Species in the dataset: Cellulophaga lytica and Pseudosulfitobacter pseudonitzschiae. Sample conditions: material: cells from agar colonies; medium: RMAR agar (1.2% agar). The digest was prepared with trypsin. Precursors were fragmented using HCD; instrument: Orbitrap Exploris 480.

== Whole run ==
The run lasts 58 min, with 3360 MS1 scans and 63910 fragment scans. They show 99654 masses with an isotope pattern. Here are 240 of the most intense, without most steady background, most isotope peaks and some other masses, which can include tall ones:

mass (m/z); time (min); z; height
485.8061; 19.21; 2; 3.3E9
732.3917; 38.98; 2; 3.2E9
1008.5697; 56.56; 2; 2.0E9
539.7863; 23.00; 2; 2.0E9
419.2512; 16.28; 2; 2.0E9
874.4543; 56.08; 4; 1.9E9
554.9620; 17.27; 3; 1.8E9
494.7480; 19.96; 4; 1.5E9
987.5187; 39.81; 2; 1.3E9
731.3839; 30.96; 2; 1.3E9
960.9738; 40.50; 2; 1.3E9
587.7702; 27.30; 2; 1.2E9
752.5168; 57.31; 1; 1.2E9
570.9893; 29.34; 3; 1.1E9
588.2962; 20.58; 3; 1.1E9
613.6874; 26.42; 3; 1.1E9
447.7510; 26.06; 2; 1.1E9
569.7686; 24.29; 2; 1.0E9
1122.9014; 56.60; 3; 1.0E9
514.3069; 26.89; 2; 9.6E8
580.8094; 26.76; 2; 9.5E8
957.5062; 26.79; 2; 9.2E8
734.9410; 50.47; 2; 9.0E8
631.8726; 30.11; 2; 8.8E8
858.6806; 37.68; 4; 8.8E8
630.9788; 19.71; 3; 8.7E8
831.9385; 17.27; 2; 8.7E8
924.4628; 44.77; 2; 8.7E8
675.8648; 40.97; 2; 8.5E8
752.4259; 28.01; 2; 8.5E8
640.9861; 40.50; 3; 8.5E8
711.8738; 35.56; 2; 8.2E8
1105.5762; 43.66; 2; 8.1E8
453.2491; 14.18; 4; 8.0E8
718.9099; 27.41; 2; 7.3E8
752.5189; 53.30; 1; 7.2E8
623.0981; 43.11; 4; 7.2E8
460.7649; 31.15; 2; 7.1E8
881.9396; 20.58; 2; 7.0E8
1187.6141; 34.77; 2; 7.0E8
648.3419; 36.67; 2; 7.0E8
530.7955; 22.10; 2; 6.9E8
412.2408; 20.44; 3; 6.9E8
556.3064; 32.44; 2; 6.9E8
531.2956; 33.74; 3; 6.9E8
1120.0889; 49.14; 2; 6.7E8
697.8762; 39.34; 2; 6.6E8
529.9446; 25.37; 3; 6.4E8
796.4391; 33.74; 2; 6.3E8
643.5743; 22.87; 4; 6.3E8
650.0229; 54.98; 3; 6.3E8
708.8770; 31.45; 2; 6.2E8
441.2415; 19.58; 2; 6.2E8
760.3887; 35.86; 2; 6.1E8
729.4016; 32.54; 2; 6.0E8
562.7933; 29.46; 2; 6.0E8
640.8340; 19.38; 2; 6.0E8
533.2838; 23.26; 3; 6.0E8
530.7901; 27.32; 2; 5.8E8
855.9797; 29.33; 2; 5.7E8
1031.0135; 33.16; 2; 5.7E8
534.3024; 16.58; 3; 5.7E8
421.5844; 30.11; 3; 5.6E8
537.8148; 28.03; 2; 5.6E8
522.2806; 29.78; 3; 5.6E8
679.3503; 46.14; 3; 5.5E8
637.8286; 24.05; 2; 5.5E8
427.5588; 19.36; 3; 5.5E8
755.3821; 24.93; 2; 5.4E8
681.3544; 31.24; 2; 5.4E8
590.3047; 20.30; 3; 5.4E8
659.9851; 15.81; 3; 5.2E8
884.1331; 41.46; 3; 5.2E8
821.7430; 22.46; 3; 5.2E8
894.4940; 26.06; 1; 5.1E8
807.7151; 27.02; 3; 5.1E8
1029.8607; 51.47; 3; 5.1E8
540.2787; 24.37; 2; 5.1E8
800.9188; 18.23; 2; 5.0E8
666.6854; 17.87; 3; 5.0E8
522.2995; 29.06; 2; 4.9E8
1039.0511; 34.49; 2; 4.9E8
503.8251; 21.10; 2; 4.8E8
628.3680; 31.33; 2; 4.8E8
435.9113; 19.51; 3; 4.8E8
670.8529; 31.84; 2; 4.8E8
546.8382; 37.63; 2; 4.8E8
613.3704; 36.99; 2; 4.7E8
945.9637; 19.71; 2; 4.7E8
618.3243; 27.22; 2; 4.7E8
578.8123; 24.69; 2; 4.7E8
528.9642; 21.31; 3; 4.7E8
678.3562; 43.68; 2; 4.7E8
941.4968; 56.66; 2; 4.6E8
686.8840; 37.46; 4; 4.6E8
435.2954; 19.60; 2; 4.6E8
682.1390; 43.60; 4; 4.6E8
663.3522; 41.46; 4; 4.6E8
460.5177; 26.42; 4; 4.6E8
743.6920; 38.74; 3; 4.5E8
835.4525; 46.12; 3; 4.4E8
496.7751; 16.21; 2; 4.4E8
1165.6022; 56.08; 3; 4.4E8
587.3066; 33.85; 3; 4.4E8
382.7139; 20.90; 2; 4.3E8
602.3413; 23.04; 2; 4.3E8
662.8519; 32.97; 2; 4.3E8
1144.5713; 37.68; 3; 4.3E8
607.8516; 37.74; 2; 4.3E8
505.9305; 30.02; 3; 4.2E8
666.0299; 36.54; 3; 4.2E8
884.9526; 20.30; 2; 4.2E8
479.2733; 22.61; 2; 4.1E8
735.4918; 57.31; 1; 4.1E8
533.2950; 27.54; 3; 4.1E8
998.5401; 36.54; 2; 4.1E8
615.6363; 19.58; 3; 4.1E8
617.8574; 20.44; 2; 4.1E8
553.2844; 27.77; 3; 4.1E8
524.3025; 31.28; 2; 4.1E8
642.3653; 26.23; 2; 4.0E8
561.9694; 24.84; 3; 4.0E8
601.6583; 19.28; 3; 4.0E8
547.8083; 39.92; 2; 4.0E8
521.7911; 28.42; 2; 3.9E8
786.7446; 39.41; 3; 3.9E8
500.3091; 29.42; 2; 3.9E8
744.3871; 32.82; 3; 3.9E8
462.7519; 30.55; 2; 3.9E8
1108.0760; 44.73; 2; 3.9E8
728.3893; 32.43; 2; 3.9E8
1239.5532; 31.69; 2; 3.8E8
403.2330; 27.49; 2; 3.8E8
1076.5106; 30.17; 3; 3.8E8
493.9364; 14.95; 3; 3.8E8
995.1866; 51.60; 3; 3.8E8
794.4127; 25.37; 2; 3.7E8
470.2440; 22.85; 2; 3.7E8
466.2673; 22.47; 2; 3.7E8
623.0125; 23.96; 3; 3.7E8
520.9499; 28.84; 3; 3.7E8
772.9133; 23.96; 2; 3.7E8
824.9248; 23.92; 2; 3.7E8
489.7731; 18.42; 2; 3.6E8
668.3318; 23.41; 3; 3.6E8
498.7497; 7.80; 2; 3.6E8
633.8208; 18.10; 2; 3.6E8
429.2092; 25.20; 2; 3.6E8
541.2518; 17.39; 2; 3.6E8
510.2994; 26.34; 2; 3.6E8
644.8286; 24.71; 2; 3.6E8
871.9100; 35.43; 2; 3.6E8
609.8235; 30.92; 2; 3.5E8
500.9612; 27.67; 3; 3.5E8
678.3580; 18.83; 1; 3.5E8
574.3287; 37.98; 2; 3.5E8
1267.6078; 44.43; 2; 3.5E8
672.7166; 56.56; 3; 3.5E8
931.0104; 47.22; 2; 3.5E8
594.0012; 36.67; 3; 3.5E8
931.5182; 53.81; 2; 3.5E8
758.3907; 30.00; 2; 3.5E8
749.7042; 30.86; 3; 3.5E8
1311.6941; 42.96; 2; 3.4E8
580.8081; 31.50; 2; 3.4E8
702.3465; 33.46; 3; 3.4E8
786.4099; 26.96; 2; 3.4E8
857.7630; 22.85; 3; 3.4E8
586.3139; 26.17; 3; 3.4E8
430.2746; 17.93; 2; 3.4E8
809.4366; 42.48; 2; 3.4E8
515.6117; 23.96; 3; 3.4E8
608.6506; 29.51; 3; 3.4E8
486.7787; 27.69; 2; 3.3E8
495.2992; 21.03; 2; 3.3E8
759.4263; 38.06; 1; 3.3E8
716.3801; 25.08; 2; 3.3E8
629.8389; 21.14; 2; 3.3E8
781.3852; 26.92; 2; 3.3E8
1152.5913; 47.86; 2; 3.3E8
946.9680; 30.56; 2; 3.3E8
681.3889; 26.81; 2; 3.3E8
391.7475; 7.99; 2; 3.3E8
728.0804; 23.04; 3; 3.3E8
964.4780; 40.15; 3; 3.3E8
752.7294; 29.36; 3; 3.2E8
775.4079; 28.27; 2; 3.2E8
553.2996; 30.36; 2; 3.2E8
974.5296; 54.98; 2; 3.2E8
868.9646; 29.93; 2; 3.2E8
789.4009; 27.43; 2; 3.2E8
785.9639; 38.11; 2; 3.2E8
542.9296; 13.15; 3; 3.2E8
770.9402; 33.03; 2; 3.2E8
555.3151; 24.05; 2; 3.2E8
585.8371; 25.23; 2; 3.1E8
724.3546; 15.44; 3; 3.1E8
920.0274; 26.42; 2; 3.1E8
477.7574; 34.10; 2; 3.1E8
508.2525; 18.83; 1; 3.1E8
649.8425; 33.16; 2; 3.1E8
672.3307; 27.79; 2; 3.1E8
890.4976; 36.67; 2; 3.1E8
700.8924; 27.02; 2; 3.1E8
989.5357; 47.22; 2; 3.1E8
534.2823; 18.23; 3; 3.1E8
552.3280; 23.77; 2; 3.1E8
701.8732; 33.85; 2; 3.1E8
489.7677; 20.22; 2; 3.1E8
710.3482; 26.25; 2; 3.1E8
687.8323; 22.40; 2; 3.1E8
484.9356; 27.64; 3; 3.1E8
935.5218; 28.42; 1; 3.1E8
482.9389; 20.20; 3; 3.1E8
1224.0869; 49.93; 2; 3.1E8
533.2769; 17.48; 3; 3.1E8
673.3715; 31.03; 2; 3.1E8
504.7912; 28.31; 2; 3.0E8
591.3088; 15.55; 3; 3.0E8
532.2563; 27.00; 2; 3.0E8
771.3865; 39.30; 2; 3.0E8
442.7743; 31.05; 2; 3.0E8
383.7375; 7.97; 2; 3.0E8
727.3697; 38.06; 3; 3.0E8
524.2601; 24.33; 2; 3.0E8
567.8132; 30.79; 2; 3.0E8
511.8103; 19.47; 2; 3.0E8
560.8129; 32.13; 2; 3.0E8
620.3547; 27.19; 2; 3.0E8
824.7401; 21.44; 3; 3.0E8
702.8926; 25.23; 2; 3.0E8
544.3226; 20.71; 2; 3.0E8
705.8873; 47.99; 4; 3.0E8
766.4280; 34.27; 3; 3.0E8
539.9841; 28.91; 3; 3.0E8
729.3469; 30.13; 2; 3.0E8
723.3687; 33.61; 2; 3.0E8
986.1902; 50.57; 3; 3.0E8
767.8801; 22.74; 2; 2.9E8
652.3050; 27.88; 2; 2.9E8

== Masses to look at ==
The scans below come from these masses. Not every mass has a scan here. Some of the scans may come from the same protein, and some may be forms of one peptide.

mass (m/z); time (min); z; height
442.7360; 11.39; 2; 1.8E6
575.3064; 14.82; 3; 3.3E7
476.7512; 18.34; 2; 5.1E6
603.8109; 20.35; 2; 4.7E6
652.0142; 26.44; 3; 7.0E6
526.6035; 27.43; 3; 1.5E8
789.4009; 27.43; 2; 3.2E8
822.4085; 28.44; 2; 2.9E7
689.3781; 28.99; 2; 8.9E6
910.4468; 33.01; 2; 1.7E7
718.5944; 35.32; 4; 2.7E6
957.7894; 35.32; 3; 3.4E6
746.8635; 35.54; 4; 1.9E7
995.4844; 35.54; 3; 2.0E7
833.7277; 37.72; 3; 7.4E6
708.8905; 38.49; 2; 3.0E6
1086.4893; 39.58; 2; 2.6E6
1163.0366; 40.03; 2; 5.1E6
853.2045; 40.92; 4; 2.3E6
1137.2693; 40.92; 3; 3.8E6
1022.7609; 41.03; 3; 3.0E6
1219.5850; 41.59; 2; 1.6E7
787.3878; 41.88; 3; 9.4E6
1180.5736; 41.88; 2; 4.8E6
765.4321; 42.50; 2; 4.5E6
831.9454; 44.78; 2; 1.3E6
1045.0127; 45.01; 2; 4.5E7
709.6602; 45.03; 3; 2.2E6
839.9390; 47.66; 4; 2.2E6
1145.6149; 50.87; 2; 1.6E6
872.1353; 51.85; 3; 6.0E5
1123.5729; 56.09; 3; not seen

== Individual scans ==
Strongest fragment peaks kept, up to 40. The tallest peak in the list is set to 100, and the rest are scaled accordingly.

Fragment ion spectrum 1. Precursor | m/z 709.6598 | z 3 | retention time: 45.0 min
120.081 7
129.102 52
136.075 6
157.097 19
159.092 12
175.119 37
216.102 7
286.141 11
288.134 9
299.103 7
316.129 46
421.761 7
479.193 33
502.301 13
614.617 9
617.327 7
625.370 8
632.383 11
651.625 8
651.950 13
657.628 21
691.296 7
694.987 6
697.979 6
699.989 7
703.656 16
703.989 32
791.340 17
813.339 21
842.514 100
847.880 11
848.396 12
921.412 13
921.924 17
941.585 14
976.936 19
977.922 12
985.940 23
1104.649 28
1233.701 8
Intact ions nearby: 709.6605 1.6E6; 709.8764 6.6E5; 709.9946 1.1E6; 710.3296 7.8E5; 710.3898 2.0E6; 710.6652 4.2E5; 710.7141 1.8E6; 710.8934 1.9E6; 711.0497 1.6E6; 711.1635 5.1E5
Interpretation: GVEFLTVPSSYYEDVLDR plus a calcium ion in place of two protons (+37.947 Da), site not determined
Posterior probability: 40%
Runners-up: anything else 60%
From: 4-hydroxyphenylpyruvate dioxygenase (Celly_1077, F0REV1), if the peptide is right
Assignments:
120.081  F immonium
129.102  a2
136.075  Y immonium
157.097  b2
175.119  y1
286.141  b3
502.301  y4
614.617  y15+++
617.327  y5
657.628  y16+++
691.296  y11++
703.656  parent-H2O+++
703.989  parent-NH3+++
791.340  y13++
847.880  y14++
921.412  y15++
976.936  y16-H2O++
985.940  y16++

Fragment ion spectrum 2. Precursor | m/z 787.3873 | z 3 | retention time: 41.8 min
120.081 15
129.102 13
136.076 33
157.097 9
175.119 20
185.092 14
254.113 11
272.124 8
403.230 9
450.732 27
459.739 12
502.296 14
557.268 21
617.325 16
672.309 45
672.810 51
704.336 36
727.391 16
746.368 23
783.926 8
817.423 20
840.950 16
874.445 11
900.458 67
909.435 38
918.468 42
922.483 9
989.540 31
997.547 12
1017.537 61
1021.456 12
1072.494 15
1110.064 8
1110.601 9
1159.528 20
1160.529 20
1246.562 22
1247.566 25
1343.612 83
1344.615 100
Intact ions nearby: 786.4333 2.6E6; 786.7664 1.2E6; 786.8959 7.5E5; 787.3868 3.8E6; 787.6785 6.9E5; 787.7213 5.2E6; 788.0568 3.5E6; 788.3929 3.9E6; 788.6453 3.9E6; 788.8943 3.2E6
Interpretation: DRGVEFLTVPSSYYEDVLDR
Posterior probability: 99%
From: 4-hydroxyphenylpyruvate dioxygenase (Celly_1077, F0REV1)
Assignments:
120.081  F immonium
129.102  internal-GV-CO
136.076  Y immonium
157.097  internal-GV
175.119  y1
185.092  internal-PS
254.113  internal-PSS-H2O
272.124  internal-PSS
403.230  y3
450.732  b8-H2O++
459.739  b8++
502.296  y4
557.268  b5
617.325  y5
672.309  y11++
672.810  y11++ iso1
704.336  b6
746.368  y6
817.423  b7
900.458  b8-H2O
909.435  y7
918.468  b8
989.540  a9
1017.537  b9
1072.494  y8
1159.528  y9
1160.529  y9 iso1
1246.562  y10
1247.566  y10 iso1
1343.612  y11
1344.615  y11 iso1

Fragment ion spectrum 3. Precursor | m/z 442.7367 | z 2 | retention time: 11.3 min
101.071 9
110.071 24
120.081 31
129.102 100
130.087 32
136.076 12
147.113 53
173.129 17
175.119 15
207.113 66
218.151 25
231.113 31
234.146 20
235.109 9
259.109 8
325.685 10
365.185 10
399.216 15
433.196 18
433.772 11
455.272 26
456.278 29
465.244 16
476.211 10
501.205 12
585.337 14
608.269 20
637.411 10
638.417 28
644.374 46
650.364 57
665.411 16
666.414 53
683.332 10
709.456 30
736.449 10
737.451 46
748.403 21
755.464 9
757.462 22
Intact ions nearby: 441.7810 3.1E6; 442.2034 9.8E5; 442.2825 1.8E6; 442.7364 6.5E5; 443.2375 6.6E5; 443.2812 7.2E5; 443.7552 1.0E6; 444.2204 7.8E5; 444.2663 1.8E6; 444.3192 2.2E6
Interpretation: SFGKGNFK
Posterior probability: 75%
Runners-up: anything else 25%
From: 4-hydroxyphenylpyruvate dioxygenase (Celly_1077, F0REV1), if the peptide is right
Assignments:
120.081  F immonium
129.102  y1-H2O
130.087  y1-NH3
147.113  y1
207.113  a2
235.109  b2
325.685  y6++
399.216  y7++
465.244  y4
650.364  y6

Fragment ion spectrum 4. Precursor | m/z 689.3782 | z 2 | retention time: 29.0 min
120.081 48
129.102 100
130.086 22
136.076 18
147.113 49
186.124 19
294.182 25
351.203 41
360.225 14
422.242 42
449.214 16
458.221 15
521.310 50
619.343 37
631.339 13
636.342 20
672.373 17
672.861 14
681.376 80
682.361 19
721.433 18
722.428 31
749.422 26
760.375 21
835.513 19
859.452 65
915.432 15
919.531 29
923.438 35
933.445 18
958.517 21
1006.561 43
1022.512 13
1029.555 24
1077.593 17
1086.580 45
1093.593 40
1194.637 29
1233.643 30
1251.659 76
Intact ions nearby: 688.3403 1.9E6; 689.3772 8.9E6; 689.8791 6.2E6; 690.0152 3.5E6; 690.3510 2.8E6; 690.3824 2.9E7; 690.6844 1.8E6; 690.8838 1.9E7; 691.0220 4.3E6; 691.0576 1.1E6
Interpretation: ATENQITFIGGVK
Posterior probability: 90%
From: UDP-3-O-acylglucosamine N-acyltransferase (lpxD, F0RD14)
Assignments:
120.081  F immonium
129.102  y1-H2O
130.086  y1-NH3
147.113  y1
360.225  y4
721.433  y7

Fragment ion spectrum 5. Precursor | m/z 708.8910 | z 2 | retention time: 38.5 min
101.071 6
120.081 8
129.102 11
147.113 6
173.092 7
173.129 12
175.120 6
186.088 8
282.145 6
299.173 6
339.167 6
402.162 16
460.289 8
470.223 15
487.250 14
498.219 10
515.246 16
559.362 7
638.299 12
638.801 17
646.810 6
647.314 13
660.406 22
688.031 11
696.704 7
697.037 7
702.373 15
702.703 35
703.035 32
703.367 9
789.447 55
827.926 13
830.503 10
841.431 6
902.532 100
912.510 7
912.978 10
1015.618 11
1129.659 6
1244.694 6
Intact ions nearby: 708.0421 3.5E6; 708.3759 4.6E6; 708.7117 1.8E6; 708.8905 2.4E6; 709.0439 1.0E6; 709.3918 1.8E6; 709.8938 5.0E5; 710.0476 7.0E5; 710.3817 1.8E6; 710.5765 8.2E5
Interpretation: ATDNIIETVTALR
Posterior probability: 99%
From: 4-hydroxyphenylpyruvate dioxygenase (Celly_1077, F0REV1)
Assignments:
173.092  b2
175.120  y1
402.162  b4
460.289  y4
487.250  a5
498.219  b5-NH3
515.246  b5
559.362  y5
660.406  y6
789.447  y7
902.532  y8
1015.618  y9
1129.659  y10
1244.694  y11

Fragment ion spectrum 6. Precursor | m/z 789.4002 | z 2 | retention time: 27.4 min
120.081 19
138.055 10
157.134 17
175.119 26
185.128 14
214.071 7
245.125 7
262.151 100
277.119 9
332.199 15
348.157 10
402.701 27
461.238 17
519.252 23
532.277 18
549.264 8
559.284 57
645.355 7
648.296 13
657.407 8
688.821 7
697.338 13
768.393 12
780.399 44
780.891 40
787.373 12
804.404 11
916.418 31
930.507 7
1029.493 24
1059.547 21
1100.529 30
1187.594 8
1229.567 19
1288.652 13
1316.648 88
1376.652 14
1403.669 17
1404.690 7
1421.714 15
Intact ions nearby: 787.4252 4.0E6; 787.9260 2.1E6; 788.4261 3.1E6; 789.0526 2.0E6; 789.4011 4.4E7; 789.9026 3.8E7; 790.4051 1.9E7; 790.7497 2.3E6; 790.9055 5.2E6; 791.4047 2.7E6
Interpretation: ALFEAIEREQESR
Posterior probability: 99%
From: 4-hydroxyphenylpyruvate dioxygenase (Celly_1077, F0REV1)
Assignments:
120.081  F immonium
157.134  a2
175.119  y1
185.128  b2
245.125  y2-NH3
262.151  y2
277.119  internal-FE
332.199  b3
348.157  internal-FEA
402.701  y6++
461.238  b4
519.252  y4
532.277  b5
559.284  y9++
645.355  b6
648.296  y5
688.821  y11-NH3++
697.338  y11++
780.399  parent-H2O++
780.891  parent-NH3++
787.373  y6-NH3
916.418  y7-NH3
930.507  b8
1029.493  y8-NH3
1059.547  b9
1100.529  y9-NH3
1229.567  y10-NH3
1288.652  a11
1316.648  b11
1376.652  y11-NH3
1403.669  b12

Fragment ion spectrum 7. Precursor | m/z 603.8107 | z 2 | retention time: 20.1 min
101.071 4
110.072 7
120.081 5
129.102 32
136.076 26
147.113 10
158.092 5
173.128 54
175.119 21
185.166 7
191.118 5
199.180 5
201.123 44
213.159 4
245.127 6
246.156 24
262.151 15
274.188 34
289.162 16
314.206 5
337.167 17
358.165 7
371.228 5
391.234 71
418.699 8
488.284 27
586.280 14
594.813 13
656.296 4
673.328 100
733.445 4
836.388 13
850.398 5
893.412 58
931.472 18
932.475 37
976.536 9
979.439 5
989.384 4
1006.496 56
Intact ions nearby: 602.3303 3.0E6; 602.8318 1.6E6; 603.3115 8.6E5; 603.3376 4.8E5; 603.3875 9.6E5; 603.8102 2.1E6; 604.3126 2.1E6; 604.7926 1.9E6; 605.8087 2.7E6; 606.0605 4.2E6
Interpretation: TVLGYPAQDSR
Posterior probability: 99%
From: UDP-3-O-acylglucosamine N-acyltransferase (lpxD, F0RD14)
Assignments:
101.071  Q immonium
136.076  Y immonium
158.092  y1-NH3
173.128  a2
175.119  y1
185.166  internal-VL-CO
201.123  b2
213.159  internal-VL
245.127  y2-NH3
262.151  y2
314.206  b3
337.167  y6++
371.228  b4
418.699  y7++
656.296  y6-NH3
673.328  y6
836.388  y7
893.412  y8
1006.496  y9

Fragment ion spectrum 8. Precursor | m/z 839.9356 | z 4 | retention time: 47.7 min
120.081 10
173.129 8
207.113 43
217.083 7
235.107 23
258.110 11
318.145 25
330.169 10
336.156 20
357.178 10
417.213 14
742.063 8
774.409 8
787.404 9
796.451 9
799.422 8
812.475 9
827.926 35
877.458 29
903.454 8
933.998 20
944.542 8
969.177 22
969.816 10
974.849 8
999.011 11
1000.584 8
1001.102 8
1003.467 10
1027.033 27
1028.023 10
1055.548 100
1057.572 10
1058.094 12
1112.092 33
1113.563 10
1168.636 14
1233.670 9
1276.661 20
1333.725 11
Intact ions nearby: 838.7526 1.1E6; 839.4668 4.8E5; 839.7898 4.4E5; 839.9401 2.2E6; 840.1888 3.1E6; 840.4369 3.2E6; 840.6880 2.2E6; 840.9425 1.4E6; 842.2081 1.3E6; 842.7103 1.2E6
Interpretation: SFTVQEISELLGGELVGNTTHKIEGAEQIEK
Posterior probability: 90%
From: UDP-3-O-acylglucosamine N-acyltransferase (lpxD, F0RD14)
Assignments:
120.081  F immonium
207.113  a2
217.083  internal-SE
235.107  b2
258.110  internal-QE
318.145  b3-H2O
330.169  internal-EIS
336.156  b3
357.178  internal-VQE
417.213  b4-H2O
774.409  y7
787.404  b7-H2O
799.422  y14++
827.926  y15++
877.458  y16++
903.454  y8
933.998  y17++
974.849  y27+++
1003.467  b9-H2O
1027.033  y19++
1055.548  y20++
1112.092  y21++
1168.636  y22++
1276.661  y24++

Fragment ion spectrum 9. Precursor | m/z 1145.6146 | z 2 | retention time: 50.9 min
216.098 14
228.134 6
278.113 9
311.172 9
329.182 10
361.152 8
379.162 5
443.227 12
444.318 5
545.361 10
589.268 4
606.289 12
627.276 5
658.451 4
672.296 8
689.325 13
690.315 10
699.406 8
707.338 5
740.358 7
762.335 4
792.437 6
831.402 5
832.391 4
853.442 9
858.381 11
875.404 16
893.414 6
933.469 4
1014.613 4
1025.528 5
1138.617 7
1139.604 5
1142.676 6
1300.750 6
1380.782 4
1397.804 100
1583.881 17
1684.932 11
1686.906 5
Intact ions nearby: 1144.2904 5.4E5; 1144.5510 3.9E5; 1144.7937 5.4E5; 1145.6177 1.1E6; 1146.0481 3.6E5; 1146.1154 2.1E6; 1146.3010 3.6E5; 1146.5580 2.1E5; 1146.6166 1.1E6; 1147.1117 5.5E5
Interpretation: NTINYTWPSAQNELITALLK
Posterior probability: 99%
From: Uncharacterized protein (Celly_2342, F0RGV7)
Assignments:
216.098  b2
228.134  internal-IN
278.113  internal-NY
311.172  b3-H2O
329.182  b3
361.152  internal-NYT-H2O
379.162  internal-NYT
443.227  b4
444.318  y4
545.361  y5
589.268  b5-NH3
606.289  b5
627.276  internal-PSAQNE
658.451  y6
689.325  b6-H2O
690.315  b6-NH3
699.406  y13++
707.338  b6
792.437  y14++
875.404  b7-H2O
893.414  b7
1014.613  y9
1142.676  y10
1300.750  y12
1380.782  y13-NH3
1397.804  y13
1583.881  y14
1684.932  y15

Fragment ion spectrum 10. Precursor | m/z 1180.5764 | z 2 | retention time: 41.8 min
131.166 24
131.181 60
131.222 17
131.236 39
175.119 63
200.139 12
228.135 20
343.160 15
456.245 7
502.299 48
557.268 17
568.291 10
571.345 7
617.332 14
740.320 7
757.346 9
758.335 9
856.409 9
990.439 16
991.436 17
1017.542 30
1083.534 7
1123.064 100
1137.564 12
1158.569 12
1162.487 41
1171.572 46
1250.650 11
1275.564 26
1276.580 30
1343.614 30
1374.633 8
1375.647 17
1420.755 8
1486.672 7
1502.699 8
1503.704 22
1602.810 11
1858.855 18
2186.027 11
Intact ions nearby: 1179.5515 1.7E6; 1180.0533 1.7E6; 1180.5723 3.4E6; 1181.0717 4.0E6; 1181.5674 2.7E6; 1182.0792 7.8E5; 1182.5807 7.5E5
Same neutral mass as scan 2, at another charge and at about the same time. The peaks in common include that scan's b5, b9, y1, y4, y5 and y11.
Interpretation: DRGVEFLTVPSSYYEDVLDR
Posterior probability: 90%
From: 4-hydroxyphenylpyruvate dioxygenase (Celly_1077, F0REV1)
Assignments:
175.119  y1
502.299  y4
557.268  b5
617.332  y5
1017.542  b9
1123.064  y19++
1171.572  parent-H2O++
1343.614  y11
1858.855  b16
2186.027  b19

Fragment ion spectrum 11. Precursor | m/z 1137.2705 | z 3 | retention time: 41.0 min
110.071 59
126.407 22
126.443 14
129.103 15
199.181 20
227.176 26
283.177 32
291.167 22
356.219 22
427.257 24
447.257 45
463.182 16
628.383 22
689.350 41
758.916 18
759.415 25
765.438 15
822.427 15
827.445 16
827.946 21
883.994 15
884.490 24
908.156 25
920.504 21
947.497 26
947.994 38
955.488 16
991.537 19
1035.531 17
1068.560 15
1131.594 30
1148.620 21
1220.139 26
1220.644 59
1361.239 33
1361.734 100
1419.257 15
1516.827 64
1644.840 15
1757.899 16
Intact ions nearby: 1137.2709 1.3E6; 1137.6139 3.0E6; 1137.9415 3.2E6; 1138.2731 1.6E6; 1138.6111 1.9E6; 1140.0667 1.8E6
Interpretation: LLEAFDPGKPVFDVDIHPTAVIDSTATIGVGSK
Posterior probability: 90%
From: UDP-3-O-acylglucosamine N-acyltransferase (lpxD, F0RD14)
Assignments:
110.071  H immonium
129.103  y1-H2O
199.181  a2
227.176  b2
283.177  internal-PGK
291.167  y3
356.219  b3
427.257  b4
447.257  y5
463.182  internal-EAFD
689.350  b6
758.916  y16++
759.415  y16++ iso1
822.427  b15++
827.445  y17++
827.946  y17++ iso1
883.994  y18++
884.490  y18++ iso1
920.504  y10
947.497  b17++
947.994  b17++ iso1
1035.531  y11
1131.594  b21++
1148.620  y12
1220.139  y24++
1220.644  y24++ iso1
1361.239  y27++
1361.734  y27++ iso1
1516.827  y16

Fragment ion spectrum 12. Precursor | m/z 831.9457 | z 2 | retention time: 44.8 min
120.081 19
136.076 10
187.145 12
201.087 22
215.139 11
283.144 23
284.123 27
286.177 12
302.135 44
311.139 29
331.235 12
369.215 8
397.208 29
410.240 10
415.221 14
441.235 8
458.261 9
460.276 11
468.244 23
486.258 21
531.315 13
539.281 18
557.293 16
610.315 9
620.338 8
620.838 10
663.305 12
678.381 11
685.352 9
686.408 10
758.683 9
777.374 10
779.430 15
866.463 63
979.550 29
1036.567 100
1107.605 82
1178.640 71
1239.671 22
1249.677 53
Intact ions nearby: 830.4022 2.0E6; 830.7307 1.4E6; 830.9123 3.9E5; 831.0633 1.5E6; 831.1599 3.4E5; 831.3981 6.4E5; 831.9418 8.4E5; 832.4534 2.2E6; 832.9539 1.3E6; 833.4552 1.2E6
Interpretation: YFIPYIDGATVYLK
Posterior probability: 80%
Runners-up: anything else 20%
From: RagB/SusD domain-containing protein (Celly_1221, F0RG83), if the peptide is right
Assignments:
120.081  F immonium
136.076  Y immonium
283.144  a2
311.139  b2
620.338  y11++
620.838  y11++ iso1
866.463  y8
979.550  y9
1239.671  y11

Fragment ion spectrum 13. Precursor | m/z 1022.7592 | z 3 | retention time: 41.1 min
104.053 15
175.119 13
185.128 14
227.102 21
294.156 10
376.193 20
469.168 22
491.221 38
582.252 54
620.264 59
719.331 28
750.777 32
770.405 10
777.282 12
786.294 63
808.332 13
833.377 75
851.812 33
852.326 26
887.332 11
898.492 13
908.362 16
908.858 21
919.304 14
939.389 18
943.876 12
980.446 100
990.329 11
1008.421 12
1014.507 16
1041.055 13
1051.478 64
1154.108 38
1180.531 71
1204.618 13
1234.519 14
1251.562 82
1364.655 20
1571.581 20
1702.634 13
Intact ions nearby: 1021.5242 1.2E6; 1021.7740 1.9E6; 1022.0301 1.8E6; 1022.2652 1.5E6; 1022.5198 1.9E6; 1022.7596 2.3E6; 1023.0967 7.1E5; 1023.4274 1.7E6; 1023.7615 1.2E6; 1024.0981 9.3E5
Interpretation: SDHELPEMSDDEDAMLAEAFNVEDNSR
Posterior probability: 99%
From: Ferredoxin (Celly_0878, F0RD23)
Assignments:
104.053  M immonium
175.119  y1
185.128  internal-LA
227.102  internal-PE
376.193  y3
469.168  b4
491.221  y4
582.252  b5
620.264  y5
719.331  y6
750.777  b13++
777.282  b14-H2O++
786.294  b14++
833.377  y7
851.812  b15++
908.362  b16++
908.858  b16++ iso1
939.389  b8
943.876  b17++
980.446  y8
1051.478  y9
1180.531  y10
1251.562  y11
1364.655  y12
1571.581  b14
1702.634  b15

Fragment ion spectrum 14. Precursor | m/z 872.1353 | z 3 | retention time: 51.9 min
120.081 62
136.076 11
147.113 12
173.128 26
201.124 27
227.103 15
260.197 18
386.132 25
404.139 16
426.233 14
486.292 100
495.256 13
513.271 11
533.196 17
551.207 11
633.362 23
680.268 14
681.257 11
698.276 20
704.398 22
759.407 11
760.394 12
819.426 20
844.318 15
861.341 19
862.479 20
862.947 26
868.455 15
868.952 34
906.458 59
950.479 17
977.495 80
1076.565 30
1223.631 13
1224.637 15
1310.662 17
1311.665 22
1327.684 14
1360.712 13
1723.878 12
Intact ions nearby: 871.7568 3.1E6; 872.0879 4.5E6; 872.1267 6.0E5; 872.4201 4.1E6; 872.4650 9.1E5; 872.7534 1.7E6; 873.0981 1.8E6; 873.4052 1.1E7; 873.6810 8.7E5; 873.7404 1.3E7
Interpretation: SIITTDFLPDAIFTDAYILDNKK
Posterior probability: 60%
Runners-up: anything else 40%
From: DUF4268 domain-containing protein (Celly_0236, F0RH33), if the peptide is right
Assignments:
120.081  F immonium
136.076  Y immonium
147.113  y1
173.128  a2
201.124  b2
760.394  b7-H2O
1310.662  y11-NH3
1311.665  y11-NH3 iso1
1327.684  y11
1723.878  y15

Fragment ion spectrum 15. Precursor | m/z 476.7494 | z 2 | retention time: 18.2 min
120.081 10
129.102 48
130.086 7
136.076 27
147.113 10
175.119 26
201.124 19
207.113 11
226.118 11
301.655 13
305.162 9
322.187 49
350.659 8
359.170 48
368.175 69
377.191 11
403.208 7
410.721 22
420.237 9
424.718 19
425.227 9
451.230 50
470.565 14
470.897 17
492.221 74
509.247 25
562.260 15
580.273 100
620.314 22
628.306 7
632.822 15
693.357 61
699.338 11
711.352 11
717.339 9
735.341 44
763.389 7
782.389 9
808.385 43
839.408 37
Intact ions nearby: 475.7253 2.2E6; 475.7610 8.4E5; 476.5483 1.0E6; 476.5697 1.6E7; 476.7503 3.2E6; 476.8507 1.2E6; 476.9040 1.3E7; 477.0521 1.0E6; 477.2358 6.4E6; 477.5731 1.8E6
Interpretation: IGAGC[+71.0371]YIGK
Posterior probability: 80%
Runners-up: anything else 20%
From: UDP-3-O-acylglucosamine N-acyltransferase (lpxD, F0RD14), if the peptide is right
Assignments:
129.102  y1-H2O
130.086  y1-NH3
136.076  Y immonium
147.113  y1
711.352  y6
782.389  y7
839.408  y8

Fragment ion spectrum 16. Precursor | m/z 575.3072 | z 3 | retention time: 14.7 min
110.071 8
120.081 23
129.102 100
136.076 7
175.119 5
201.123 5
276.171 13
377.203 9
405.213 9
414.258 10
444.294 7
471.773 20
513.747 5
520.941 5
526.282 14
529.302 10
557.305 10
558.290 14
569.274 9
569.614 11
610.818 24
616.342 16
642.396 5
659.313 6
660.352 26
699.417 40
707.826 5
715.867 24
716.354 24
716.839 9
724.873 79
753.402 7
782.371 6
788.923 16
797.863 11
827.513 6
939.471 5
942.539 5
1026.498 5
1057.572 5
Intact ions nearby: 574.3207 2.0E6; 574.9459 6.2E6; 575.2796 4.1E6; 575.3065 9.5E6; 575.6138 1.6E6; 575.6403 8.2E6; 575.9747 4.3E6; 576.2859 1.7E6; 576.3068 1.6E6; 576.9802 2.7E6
Interpretation: no peptide assigned
Part of the spectrum fits: KYNGSFSGEHGDGIVR [z=3] - y1 175.119, y4 444.294, y6 616.342, y7 753.402, y9 939.471, y10 1026.498

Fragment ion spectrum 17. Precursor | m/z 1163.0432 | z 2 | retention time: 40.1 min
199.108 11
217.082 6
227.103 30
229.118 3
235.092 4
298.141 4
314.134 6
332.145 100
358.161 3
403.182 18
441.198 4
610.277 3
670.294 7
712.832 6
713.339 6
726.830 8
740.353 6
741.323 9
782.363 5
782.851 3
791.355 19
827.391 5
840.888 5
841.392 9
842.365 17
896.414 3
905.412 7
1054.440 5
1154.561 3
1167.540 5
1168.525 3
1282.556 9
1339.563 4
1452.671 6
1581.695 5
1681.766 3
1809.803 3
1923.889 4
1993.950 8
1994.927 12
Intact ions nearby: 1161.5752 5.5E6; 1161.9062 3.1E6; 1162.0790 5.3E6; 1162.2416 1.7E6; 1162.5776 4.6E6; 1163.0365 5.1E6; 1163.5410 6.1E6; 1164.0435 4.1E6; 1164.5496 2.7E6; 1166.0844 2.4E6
Interpretation: GC[+71.0371]QIHMTPDLDGLEVELAPES
Posterior probability: 90%
From: Ferredoxin (Celly_0878, F0RD23)
Assignments:
199.108  internal-TP
217.082  y2-H2O
227.103  internal-PE
229.118  internal-DL
235.092  y2
298.141  internal-APE
314.134  y3-H2O
332.145  y3
358.161  internal-EVE
403.182  y4
441.198  internal-PDLD
610.277  b5
670.294  b12++
726.830  b13++
741.323  b6
782.363  b14-H2O++
782.851  b14-NH3++
791.355  b14++
840.888  b15++
841.392  b15++ iso1
842.365  b7
896.414  b16-H2O++
905.412  b16++
1054.440  b9
1167.540  b10
1282.556  b11
1339.563  b12
1452.671  b13
1581.695  b14
1809.803  b16
1993.950  b18

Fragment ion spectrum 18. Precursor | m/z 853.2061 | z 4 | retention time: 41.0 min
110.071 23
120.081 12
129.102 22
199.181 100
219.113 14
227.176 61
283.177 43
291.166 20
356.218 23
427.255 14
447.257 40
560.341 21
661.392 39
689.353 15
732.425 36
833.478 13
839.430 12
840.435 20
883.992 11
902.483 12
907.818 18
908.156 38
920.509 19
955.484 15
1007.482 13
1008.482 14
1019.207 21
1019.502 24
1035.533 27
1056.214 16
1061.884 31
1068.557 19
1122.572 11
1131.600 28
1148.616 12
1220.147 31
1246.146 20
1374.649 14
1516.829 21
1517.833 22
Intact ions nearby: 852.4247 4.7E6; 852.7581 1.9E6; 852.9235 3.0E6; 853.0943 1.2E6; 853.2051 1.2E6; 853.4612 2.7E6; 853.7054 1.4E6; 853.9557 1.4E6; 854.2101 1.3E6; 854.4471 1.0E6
Same neutral mass as scan 11, in a different charge state and at about the same time. The peaks in common include that scan's y3, y5, y10, y11, y12, y16, y18++ and y24++.
Interpretation: LLEAFDPGKPVFDVDIHPTAVIDSTATIGVGSK
Posterior probability: 99%
From: UDP-3-O-acylglucosamine N-acyltransferase (lpxD, F0RD14)
Assignments:
110.071  H immonium
120.081  F immonium
129.102  y1-H2O
199.181  a2
219.113  internal-AF
227.176  b2
283.177  internal-PGK
291.166  y3
356.218  b3
427.255  b4
447.257  y5
560.341  y6
661.392  y7
689.353  b6
732.425  y8
833.478  y9
883.992  y18++
902.483  y10-H2O
907.818  y27+++
908.156  y27+++ iso1
920.509  y10
1035.533  y11
1061.884  y31+++
1068.557  b10
1131.600  b21++
1148.616  y12
1220.147  y24++
1516.829  y16
1517.833  y16 iso1

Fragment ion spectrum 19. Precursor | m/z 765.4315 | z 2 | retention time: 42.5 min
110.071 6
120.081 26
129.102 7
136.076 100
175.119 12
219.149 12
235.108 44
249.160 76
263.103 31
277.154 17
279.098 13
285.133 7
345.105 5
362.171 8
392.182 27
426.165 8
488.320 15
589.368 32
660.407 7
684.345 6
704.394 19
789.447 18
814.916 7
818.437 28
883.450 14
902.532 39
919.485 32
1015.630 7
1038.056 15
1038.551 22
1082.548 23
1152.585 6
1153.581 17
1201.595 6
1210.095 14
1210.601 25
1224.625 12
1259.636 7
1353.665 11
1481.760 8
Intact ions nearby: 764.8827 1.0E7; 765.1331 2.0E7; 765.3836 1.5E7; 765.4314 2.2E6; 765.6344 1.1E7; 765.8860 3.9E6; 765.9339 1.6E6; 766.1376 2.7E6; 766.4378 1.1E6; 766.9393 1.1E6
Compared with scan 5, this peptide measures about 113.08 Da heavier. Recurring here: that scan's y1, y6, y7, y8 and y9.
Interpretation: LATDNIIETVTALR
Posterior probability: 90%
From: 4-hydroxyphenylpyruvate dioxygenase (Celly_1077, F0REV1)
Assignments:
175.119  y1
660.407  y6
789.447  y7
902.532  y8
1015.630  y9

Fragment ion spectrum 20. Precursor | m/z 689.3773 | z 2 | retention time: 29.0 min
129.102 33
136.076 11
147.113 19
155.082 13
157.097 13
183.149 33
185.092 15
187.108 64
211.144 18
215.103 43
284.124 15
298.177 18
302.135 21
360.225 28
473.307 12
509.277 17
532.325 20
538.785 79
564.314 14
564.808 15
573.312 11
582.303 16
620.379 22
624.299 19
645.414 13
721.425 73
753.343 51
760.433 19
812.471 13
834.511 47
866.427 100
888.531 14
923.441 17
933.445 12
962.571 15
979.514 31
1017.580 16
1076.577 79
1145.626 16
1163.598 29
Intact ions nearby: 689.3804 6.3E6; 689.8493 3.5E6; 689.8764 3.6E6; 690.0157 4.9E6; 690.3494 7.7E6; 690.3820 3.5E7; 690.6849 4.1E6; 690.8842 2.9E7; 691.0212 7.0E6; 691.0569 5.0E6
The same precursor as scan 4 and at about the same time. Recurring here: that scan's y1, y4 and y7.
Interpretation: ATENQITFIGGVK
Posterior probability: 99%
From: UDP-3-O-acylglucosamine N-acyltransferase (lpxD, F0RD14)
Assignments:
129.102  y1-H2O
147.113  y1
155.082  b2-H2O
284.124  b3-H2O
302.135  b3
360.225  y4
473.307  y5
620.379  y6
721.425  y7
834.511  y8
962.571  y9
Apparently also in the isolation window: DVSPIIEDYAQK [z=2] - b2 215.103, y5 624.299, y6 753.343, y7 866.427, y8 979.514, y10 1163.598

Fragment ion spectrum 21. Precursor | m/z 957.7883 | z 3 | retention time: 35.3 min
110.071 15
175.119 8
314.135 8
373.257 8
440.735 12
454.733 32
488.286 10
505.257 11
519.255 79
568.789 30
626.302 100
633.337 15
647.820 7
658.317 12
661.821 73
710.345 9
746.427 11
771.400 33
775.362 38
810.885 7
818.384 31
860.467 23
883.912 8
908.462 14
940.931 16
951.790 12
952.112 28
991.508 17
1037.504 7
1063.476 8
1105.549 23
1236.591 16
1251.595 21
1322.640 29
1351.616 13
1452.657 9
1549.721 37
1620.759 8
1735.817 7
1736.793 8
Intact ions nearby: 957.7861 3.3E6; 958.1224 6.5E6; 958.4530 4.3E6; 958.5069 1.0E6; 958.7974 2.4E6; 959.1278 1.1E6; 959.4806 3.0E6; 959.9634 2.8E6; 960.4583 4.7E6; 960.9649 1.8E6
Interpretation: TDREGVLHEVDAPTDMNMNLMEVVR
Posterior probability: 99%
From: Ferredoxin (Celly_0878, F0RD23)
Assignments:
110.071  H immonium
175.119  y1
314.135  internal-PTD
373.257  y3
454.733  b8++
519.255  b9++
568.789  b10++
626.302  b11++
633.337  y5
658.317  b6
661.821  b12++
710.345  b13++
746.427  y6
771.400  b7
775.362  y13++
810.885  y14++
818.384  b15++
860.467  y7
883.912  b16++
908.462  b8
940.931  b17++
951.790  parent-H2O+++
952.112  parent-NH3+++
991.508  y8
1037.504  b9
1063.476  b19++
1105.549  y9
1236.591  y10
1251.595  b11
1322.640  b12
1351.616  y11
1452.657  y12
1549.721  y13
1620.759  y14

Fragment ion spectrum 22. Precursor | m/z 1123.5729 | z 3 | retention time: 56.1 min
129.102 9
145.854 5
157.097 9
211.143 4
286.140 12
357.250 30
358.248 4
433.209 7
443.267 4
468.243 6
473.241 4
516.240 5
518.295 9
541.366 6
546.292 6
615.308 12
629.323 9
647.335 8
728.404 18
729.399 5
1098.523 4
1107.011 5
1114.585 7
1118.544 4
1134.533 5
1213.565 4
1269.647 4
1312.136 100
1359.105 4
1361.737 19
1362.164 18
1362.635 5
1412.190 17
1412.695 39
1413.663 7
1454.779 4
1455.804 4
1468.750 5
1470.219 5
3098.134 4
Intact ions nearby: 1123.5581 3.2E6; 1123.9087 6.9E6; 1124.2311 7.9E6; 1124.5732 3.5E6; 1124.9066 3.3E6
Interpretation: GVEFLTVPSSYYEDVLDRVGEIDEDLAPLK
Posterior probability: 90%
From: 4-hydroxyphenylpyruvate dioxygenase (Celly_1077, F0REV1)
Assignments:
129.102  a2
157.097  b2
211.143  internal-PL
286.140  b3
357.250  y3
433.209  b4
518.295  a5
541.366  y5
546.292  b5
629.323  b6-H2O
647.335  b6
728.404  b7-H2O
1312.136  y23++
1412.190  y25++
1412.695  y25++ iso1
1454.779  y13
1468.750  y26++

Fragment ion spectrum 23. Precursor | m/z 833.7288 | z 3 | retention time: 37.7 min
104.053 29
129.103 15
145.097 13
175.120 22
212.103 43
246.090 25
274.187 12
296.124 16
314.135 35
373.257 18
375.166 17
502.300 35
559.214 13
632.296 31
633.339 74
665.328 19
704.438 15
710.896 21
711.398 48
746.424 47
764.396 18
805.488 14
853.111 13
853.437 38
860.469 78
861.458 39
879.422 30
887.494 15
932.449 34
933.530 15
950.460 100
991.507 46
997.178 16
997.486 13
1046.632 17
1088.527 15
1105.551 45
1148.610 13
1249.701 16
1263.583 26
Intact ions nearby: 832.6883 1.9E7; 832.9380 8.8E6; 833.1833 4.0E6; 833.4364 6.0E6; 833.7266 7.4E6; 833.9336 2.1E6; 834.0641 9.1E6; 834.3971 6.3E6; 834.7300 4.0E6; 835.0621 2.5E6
Compared with scan 21, the neutral mass is about 372.18 Da lighter. Recurring here: scan 21's y1, y3, y5, y6, y7, y8 and y9. Moved by the same mass, divided by the ion's charge: scan 21's b9 to 665.328 (b6 here), b11 to 879.422 (b8 here), b12 to 950.460 (b9 here), b15++ to 632.296 (b12++ here).
Interpretation: EGVLHEVDAPTDMNMNLMEVVR
Posterior probability: 99%
From: Ferredoxin (Celly_0878, F0RD23)
Assignments:
104.053  M immonium
175.120  y1
246.090  internal-MN
274.187  y2
296.124  internal-PTD-H2O
314.135  internal-PTD
373.257  y3
502.300  y4
632.296  b12++
633.339  y5
665.328  b6
746.424  y6
764.396  b7
860.469  y7
879.422  b8
932.449  b9-H2O
950.460  b9
991.507  y8
1088.527  y9-NH3
1105.551  y9
1263.583  b12

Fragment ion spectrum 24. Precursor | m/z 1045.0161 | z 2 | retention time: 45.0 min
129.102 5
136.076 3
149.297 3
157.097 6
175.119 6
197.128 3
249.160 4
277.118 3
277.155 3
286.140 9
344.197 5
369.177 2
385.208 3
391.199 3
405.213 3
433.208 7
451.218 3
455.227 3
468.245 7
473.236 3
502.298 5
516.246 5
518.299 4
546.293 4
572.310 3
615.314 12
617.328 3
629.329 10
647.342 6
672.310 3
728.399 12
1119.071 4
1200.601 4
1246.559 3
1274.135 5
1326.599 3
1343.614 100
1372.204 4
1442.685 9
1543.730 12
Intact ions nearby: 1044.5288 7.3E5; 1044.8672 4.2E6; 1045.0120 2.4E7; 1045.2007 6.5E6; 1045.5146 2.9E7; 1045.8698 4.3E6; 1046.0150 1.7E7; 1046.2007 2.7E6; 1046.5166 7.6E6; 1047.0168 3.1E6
Relative to scan 10, this peptide measures about 271.12 Da lighter. The peaks in common include scan 10's y1, y4, y5 and y11. Moved by the same mass: that scan's b5 to 286.140 (b3 here).
Interpretation: GVEFLTVPSSYYEDVLDR
Posterior probability: 99%
From: 4-hydroxyphenylpyruvate dioxygenase (Celly_1077, F0REV1)
Assignments:
129.102  a2
136.076  Y immonium
157.097  b2
175.119  y1
197.128  internal-VP
277.118  internal-EF
286.140  b3
385.208  internal-TVPS
405.213  a4
433.208  b4
502.298  y4
518.299  a5
546.293  b5
617.328  y5
629.329  b6-H2O
647.342  b6
672.310  y11++
728.399  b7-H2O
1246.559  y10
1326.599  y11-NH3
1343.614  y11
1442.685  y12
1543.730  y13

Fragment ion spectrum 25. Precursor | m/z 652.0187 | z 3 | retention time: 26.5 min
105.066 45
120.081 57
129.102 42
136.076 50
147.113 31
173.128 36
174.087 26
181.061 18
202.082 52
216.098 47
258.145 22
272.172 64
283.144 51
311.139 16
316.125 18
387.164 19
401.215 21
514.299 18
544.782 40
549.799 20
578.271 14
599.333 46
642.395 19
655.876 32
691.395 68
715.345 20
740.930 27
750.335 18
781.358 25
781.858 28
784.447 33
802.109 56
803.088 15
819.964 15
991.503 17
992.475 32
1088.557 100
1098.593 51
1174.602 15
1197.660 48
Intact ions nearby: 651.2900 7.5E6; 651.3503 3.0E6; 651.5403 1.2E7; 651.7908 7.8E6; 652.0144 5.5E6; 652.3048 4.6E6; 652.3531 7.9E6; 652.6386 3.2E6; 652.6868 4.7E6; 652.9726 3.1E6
Interpretation: NSNASVAIVNDNLKIEPR
Posterior probability: 99%
From: UDP-3-O-acylglucosamine N-acyltransferase (lpxD, F0RD14)
Assignments:
174.087  a2
202.082  b2
258.145  internal-ASV
272.172  y2
316.125  b3
387.164  b4
401.215  y3
514.299  y4
549.799  y9++
599.333  y10++
642.395  y5
655.876  y11++
691.395  y12++
740.930  y13++
784.447  y14++
819.964  y15++
1098.593  y9
1197.660  y10

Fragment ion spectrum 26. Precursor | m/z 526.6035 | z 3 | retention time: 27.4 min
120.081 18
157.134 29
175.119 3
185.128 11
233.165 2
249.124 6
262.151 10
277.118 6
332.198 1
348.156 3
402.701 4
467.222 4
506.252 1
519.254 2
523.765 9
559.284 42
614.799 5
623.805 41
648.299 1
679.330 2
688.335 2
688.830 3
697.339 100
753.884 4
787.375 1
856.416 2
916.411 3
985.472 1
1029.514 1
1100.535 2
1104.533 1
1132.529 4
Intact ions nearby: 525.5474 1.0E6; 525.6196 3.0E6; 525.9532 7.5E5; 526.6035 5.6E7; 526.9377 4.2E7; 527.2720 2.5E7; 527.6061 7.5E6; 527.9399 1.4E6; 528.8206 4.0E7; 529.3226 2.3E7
The same neutral mass as scan 6, at another charge and at about the same time. Recurring here: that scan's b3, y1, y2, y4, y5, y6++, y9++ and y11++.
Interpretation: ALFEAIEREQESR
Posterior probability: 99%
From: 4-hydroxyphenylpyruvate dioxygenase (Celly_1077, F0REV1)
Assignments:
120.081  F immonium
157.134  a2
175.119  y1
185.128  b2
249.124  internal-FE-CO
262.151  y2
277.118  internal-FE
332.198  b3
348.156  internal-FEA
402.701  y6++
467.222  y7++
519.254  y4
523.765  y8++
559.284  y9++
614.799  y10-H2O++
623.805  y10++
648.299  y5
688.335  y11-H2O++
688.830  y11-NH3++
697.339  y11++
753.884  y12++
787.375  y6-NH3
916.411  y7-NH3
1100.535  y9-NH3

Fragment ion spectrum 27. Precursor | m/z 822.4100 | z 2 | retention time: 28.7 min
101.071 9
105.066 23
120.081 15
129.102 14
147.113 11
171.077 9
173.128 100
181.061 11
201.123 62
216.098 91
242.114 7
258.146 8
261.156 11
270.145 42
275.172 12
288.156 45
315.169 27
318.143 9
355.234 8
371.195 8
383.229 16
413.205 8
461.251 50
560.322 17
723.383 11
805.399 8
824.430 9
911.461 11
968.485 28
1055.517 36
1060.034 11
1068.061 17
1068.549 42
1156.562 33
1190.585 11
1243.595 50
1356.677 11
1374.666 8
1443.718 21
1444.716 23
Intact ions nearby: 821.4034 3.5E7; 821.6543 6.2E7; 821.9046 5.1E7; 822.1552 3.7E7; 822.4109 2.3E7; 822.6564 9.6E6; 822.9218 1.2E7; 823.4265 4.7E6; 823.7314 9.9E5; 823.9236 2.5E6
Interpretation: unknown

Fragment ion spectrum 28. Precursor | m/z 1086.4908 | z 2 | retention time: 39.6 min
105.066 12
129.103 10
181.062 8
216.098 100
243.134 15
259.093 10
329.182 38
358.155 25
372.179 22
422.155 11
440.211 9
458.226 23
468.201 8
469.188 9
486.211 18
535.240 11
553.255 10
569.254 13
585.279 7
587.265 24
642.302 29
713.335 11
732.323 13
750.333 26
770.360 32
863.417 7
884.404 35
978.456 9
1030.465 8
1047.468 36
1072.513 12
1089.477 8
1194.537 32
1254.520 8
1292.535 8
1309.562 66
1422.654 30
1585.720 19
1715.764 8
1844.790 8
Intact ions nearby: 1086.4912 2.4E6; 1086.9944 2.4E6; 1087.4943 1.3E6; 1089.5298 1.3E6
Interpretation: SQIEEYIDFYNGAGVQHMA
Posterior probability: 99%
From: 4-hydroxyphenylpyruvate dioxygenase (Celly_1077, F0REV1)
Assignments:
216.098  b2
243.134  internal-IE
259.093  internal-EE
329.182  b3
358.155  y3
372.179  internal-IEE
422.155  internal-EEY
440.211  b4-H2O
458.226  b4
468.201  y4-H2O
469.188  y4-NH3
486.211  y4
535.240  internal-IEEY
569.254  b5-H2O
585.279  y5
587.265  b5
642.302  y6
713.335  y7
732.323  b6-H2O
750.333  b6
770.360  y8
863.417  b7
884.404  y9
1047.468  y10
1194.537  y11
1292.535  y12-NH3
1309.562  y12
1422.654  y13
1585.720  y14

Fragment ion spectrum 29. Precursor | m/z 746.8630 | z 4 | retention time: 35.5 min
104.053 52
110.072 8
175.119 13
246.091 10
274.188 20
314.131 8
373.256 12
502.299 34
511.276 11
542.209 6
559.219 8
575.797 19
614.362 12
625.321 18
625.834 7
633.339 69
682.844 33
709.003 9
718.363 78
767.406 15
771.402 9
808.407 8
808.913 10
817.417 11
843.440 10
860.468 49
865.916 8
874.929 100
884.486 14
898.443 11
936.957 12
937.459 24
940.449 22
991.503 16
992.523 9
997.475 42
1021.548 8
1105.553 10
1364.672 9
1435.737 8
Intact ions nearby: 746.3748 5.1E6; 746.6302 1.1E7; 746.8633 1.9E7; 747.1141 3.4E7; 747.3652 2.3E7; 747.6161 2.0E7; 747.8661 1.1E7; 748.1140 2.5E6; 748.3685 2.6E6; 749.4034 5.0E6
Relative to scan 21, the neutral mass is about 113.08 Da heavier. The peaks in common include that scan's y1, y3, y5, y7, y8 and y9. Moved by the same mass, divided by the ion's charge: that scan's b6 to 771.402 (b7 here), b7 to 884.486 (b8 here), b8 to 1021.548 (b9 here), b8++ to 511.276 (b9++ here), b9++ to 575.797 (b10++ here).
Interpretation: ITDREGVLHEVDAPTDMNMNLMEVVR
Posterior probability: 99%
From: Ferredoxin (Celly_0878, F0RD23)
Assignments:
104.053  M immonium
110.072  H immonium
175.119  y1
246.091  internal-MN
274.188  y2
373.256  y3
502.299  y4
511.276  b9++
559.219  internal-PTDMN
575.797  b10++
633.339  y5
682.844  b12++
709.003  b19+++
718.363  b13++
771.402  b7
808.407  b15-H2O++
808.913  b15-H2O++ iso1
817.417  b15++
843.440  y7-NH3
860.468  y7
865.916  b16-H2O++
874.929  b16++
884.486  b8
940.449  b17++
991.503  y8
997.475  b18++
1021.548  b9
1105.553  y9
1364.672  b12

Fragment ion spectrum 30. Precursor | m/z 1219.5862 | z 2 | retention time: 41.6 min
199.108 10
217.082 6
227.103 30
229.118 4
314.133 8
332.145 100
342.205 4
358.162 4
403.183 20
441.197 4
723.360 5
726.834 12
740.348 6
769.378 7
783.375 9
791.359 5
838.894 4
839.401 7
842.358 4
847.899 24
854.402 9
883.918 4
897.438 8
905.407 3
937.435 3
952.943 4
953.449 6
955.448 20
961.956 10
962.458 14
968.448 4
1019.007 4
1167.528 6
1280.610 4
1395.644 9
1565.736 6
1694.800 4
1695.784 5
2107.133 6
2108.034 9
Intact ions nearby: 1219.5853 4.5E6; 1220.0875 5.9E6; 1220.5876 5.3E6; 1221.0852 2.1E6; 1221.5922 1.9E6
Against scan 17, this peptide measures about 113.09 Da heavier. Recurring here: that scan's y3 and y4. Moved by the same mass: that scan's b5 to 723.360 (b6 here), b6 to 854.402 (b7 here), b7 to 955.448 (b8 here), b9 to 1167.528 (b10 here), b10 to 1280.610 (b11 here).
Interpretation: LGC[+71.0371]QIHMTPDLDGLEVELAPES
Posterior probability: 90%
From: Ferredoxin (Celly_0878, F0RD23)
Assignments:
199.108  internal-TP
217.082  y2-H2O
227.103  internal-PE
229.118  internal-DL
314.133  y3-H2O
332.145  y3
342.205  internal-LEV
358.162  internal-EVE
403.183  y4
441.197  internal-PDLD
723.360  b6
726.834  b13++
783.375  b14++
838.894  b15-H2O++
839.401  b15-H2O++ iso1
847.899  b15++
854.402  b7
897.438  b16++
937.435  b8-H2O
952.943  b17-H2O++
953.449  b17-NH3++
955.448  b8
961.956  b17++
962.458  b17++ iso1
1167.528  b10
1280.610  b11
1395.644  b12
1565.736  b14
1694.800  b15

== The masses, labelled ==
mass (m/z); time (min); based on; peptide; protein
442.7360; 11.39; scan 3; SFGKGNFK (uncertain); 4-hydroxyphenylpyruvate dioxygenase (F0REV1), if the peptide is right
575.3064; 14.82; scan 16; unknown; -
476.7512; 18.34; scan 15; IGAGC[+71.0371]YIGK (uncertain); lpxD, if the peptide is right
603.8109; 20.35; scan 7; TVLGYPAQDSR; lpxD
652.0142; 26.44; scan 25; NSNASVAIVNDNLKIEPR; lpxD
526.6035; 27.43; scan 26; ALFEAIEREQESR; 4-hydroxyphenylpyruvate dioxygenase (F0REV1)
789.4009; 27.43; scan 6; ALFEAIEREQESR; 4-hydroxyphenylpyruvate dioxygenase (F0REV1)
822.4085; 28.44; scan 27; unknown; -
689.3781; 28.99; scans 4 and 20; ATENQITFIGGVK; lpxD
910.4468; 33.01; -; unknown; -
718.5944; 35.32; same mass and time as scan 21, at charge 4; TDREGVLHEVDAPTDMNMNLMEVVR; Ferredoxin (F0RD23)
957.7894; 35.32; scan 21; TDREGVLHEVDAPTDMNMNLMEVVR; Ferredoxin (F0RD23)
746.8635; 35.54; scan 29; ITDREGVLHEVDAPTDMNMNLMEVVR; Ferredoxin (F0RD23)
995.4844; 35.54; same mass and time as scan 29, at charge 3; ITDREGVLHEVDAPTDMNMNLMEVVR; Ferredoxin (F0RD23)
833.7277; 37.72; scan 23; EGVLHEVDAPTDMNMNLMEVVR; Ferredoxin (F0RD23)
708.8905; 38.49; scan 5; ATDNIIETVTALR; 4-hydroxyphenylpyruvate dioxygenase (F0REV1)
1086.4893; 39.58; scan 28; SQIEEYIDFYNGAGVQHMA; 4-hydroxyphenylpyruvate dioxygenase (F0REV1)
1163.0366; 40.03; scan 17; GC[+71.0371]QIHMTPDLDGLEVELAPES; Ferredoxin (F0RD23)
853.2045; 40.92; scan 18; LLEAFDPGKPVFDVDIHPTAVIDSTATIGVGSK; lpxD
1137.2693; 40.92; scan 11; LLEAFDPGKPVFDVDIHPTAVIDSTATIGVGSK; lpxD
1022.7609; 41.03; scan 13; SDHELPEMSDDEDAMLAEAFNVEDNSR; Ferredoxin (F0RD23)
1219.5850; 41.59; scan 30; LGC[+71.0371]QIHMTPDLDGLEVELAPES; Ferredoxin (F0RD23)
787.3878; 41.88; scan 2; DRGVEFLTVPSSYYEDVLDR; 4-hydroxyphenylpyruvate dioxygenase (F0REV1)
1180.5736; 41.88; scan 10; DRGVEFLTVPSSYYEDVLDR; 4-hydroxyphenylpyruvate dioxygenase (F0REV1)
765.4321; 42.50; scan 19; LATDNIIETVTALR; 4-hydroxyphenylpyruvate dioxygenase (F0REV1)
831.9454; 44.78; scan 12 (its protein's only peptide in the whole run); YFIPYIDGATVYLK (uncertain); RagB/SusD domain-containing protein (F0RG83), if the peptide is right (rests on one peptide)
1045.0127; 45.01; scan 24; GVEFLTVPSSYYEDVLDR; 4-hydroxyphenylpyruvate dioxygenase (F0REV1)
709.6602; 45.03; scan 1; GVEFLTVPSSYYEDVLDR + a calcium ion in place of two protons (+37.947 Da) (site open) (only a guess); 4-hydroxyphenylpyruvate dioxygenase (F0REV1), if the peptide is right
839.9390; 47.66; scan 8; SFTVQEISELLGGELVGNTTHKIEGAEQIEK; lpxD
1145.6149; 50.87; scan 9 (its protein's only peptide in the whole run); NTINYTWPSAQNELITALLK; Uncharacterized protein (F0RGV7) (rests on one peptide)
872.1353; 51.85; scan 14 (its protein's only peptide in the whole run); SIITTDFLPDAIFTDAYILDNKK (uncertain); DUF4268 domain-containing protein (F0RH33), if the peptide is right (rests on one peptide)
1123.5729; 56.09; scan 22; GVEFLTVPSSYYEDVLDRVGEIDEDLAPLK; 4-hydroxyphenylpyruvate dioxygenase (F0REV1)

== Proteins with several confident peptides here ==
- Scans 2, 5, 6, 10, 19, 22, 24, 26 and 28: 7 peptides of 4-hydroxyphenylpyruvate dioxygenase (Celly_1077, F0REV1). These scans cover residues 253-317 and 365-377 of its 380 residues. Scans 1 and 3 may belong here too.
- Scans 4, 7, 8, 11, 18, 20 and 25: 5 peptides of UDP-3-O-acylglucosamine N-acyltransferase (lpxD, F0RD14). These scans cover residues 3-46, 53-70, 88-120 and 305-315 of its 330 residues. Scan 15 may belong here too.
- Scans 13, 17, 21, 23, 29 and 30: 6 peptides of Ferredoxin (Celly_0878, F0RD23). These scans cover residues 8-33 and 61-109 of its 109 residues.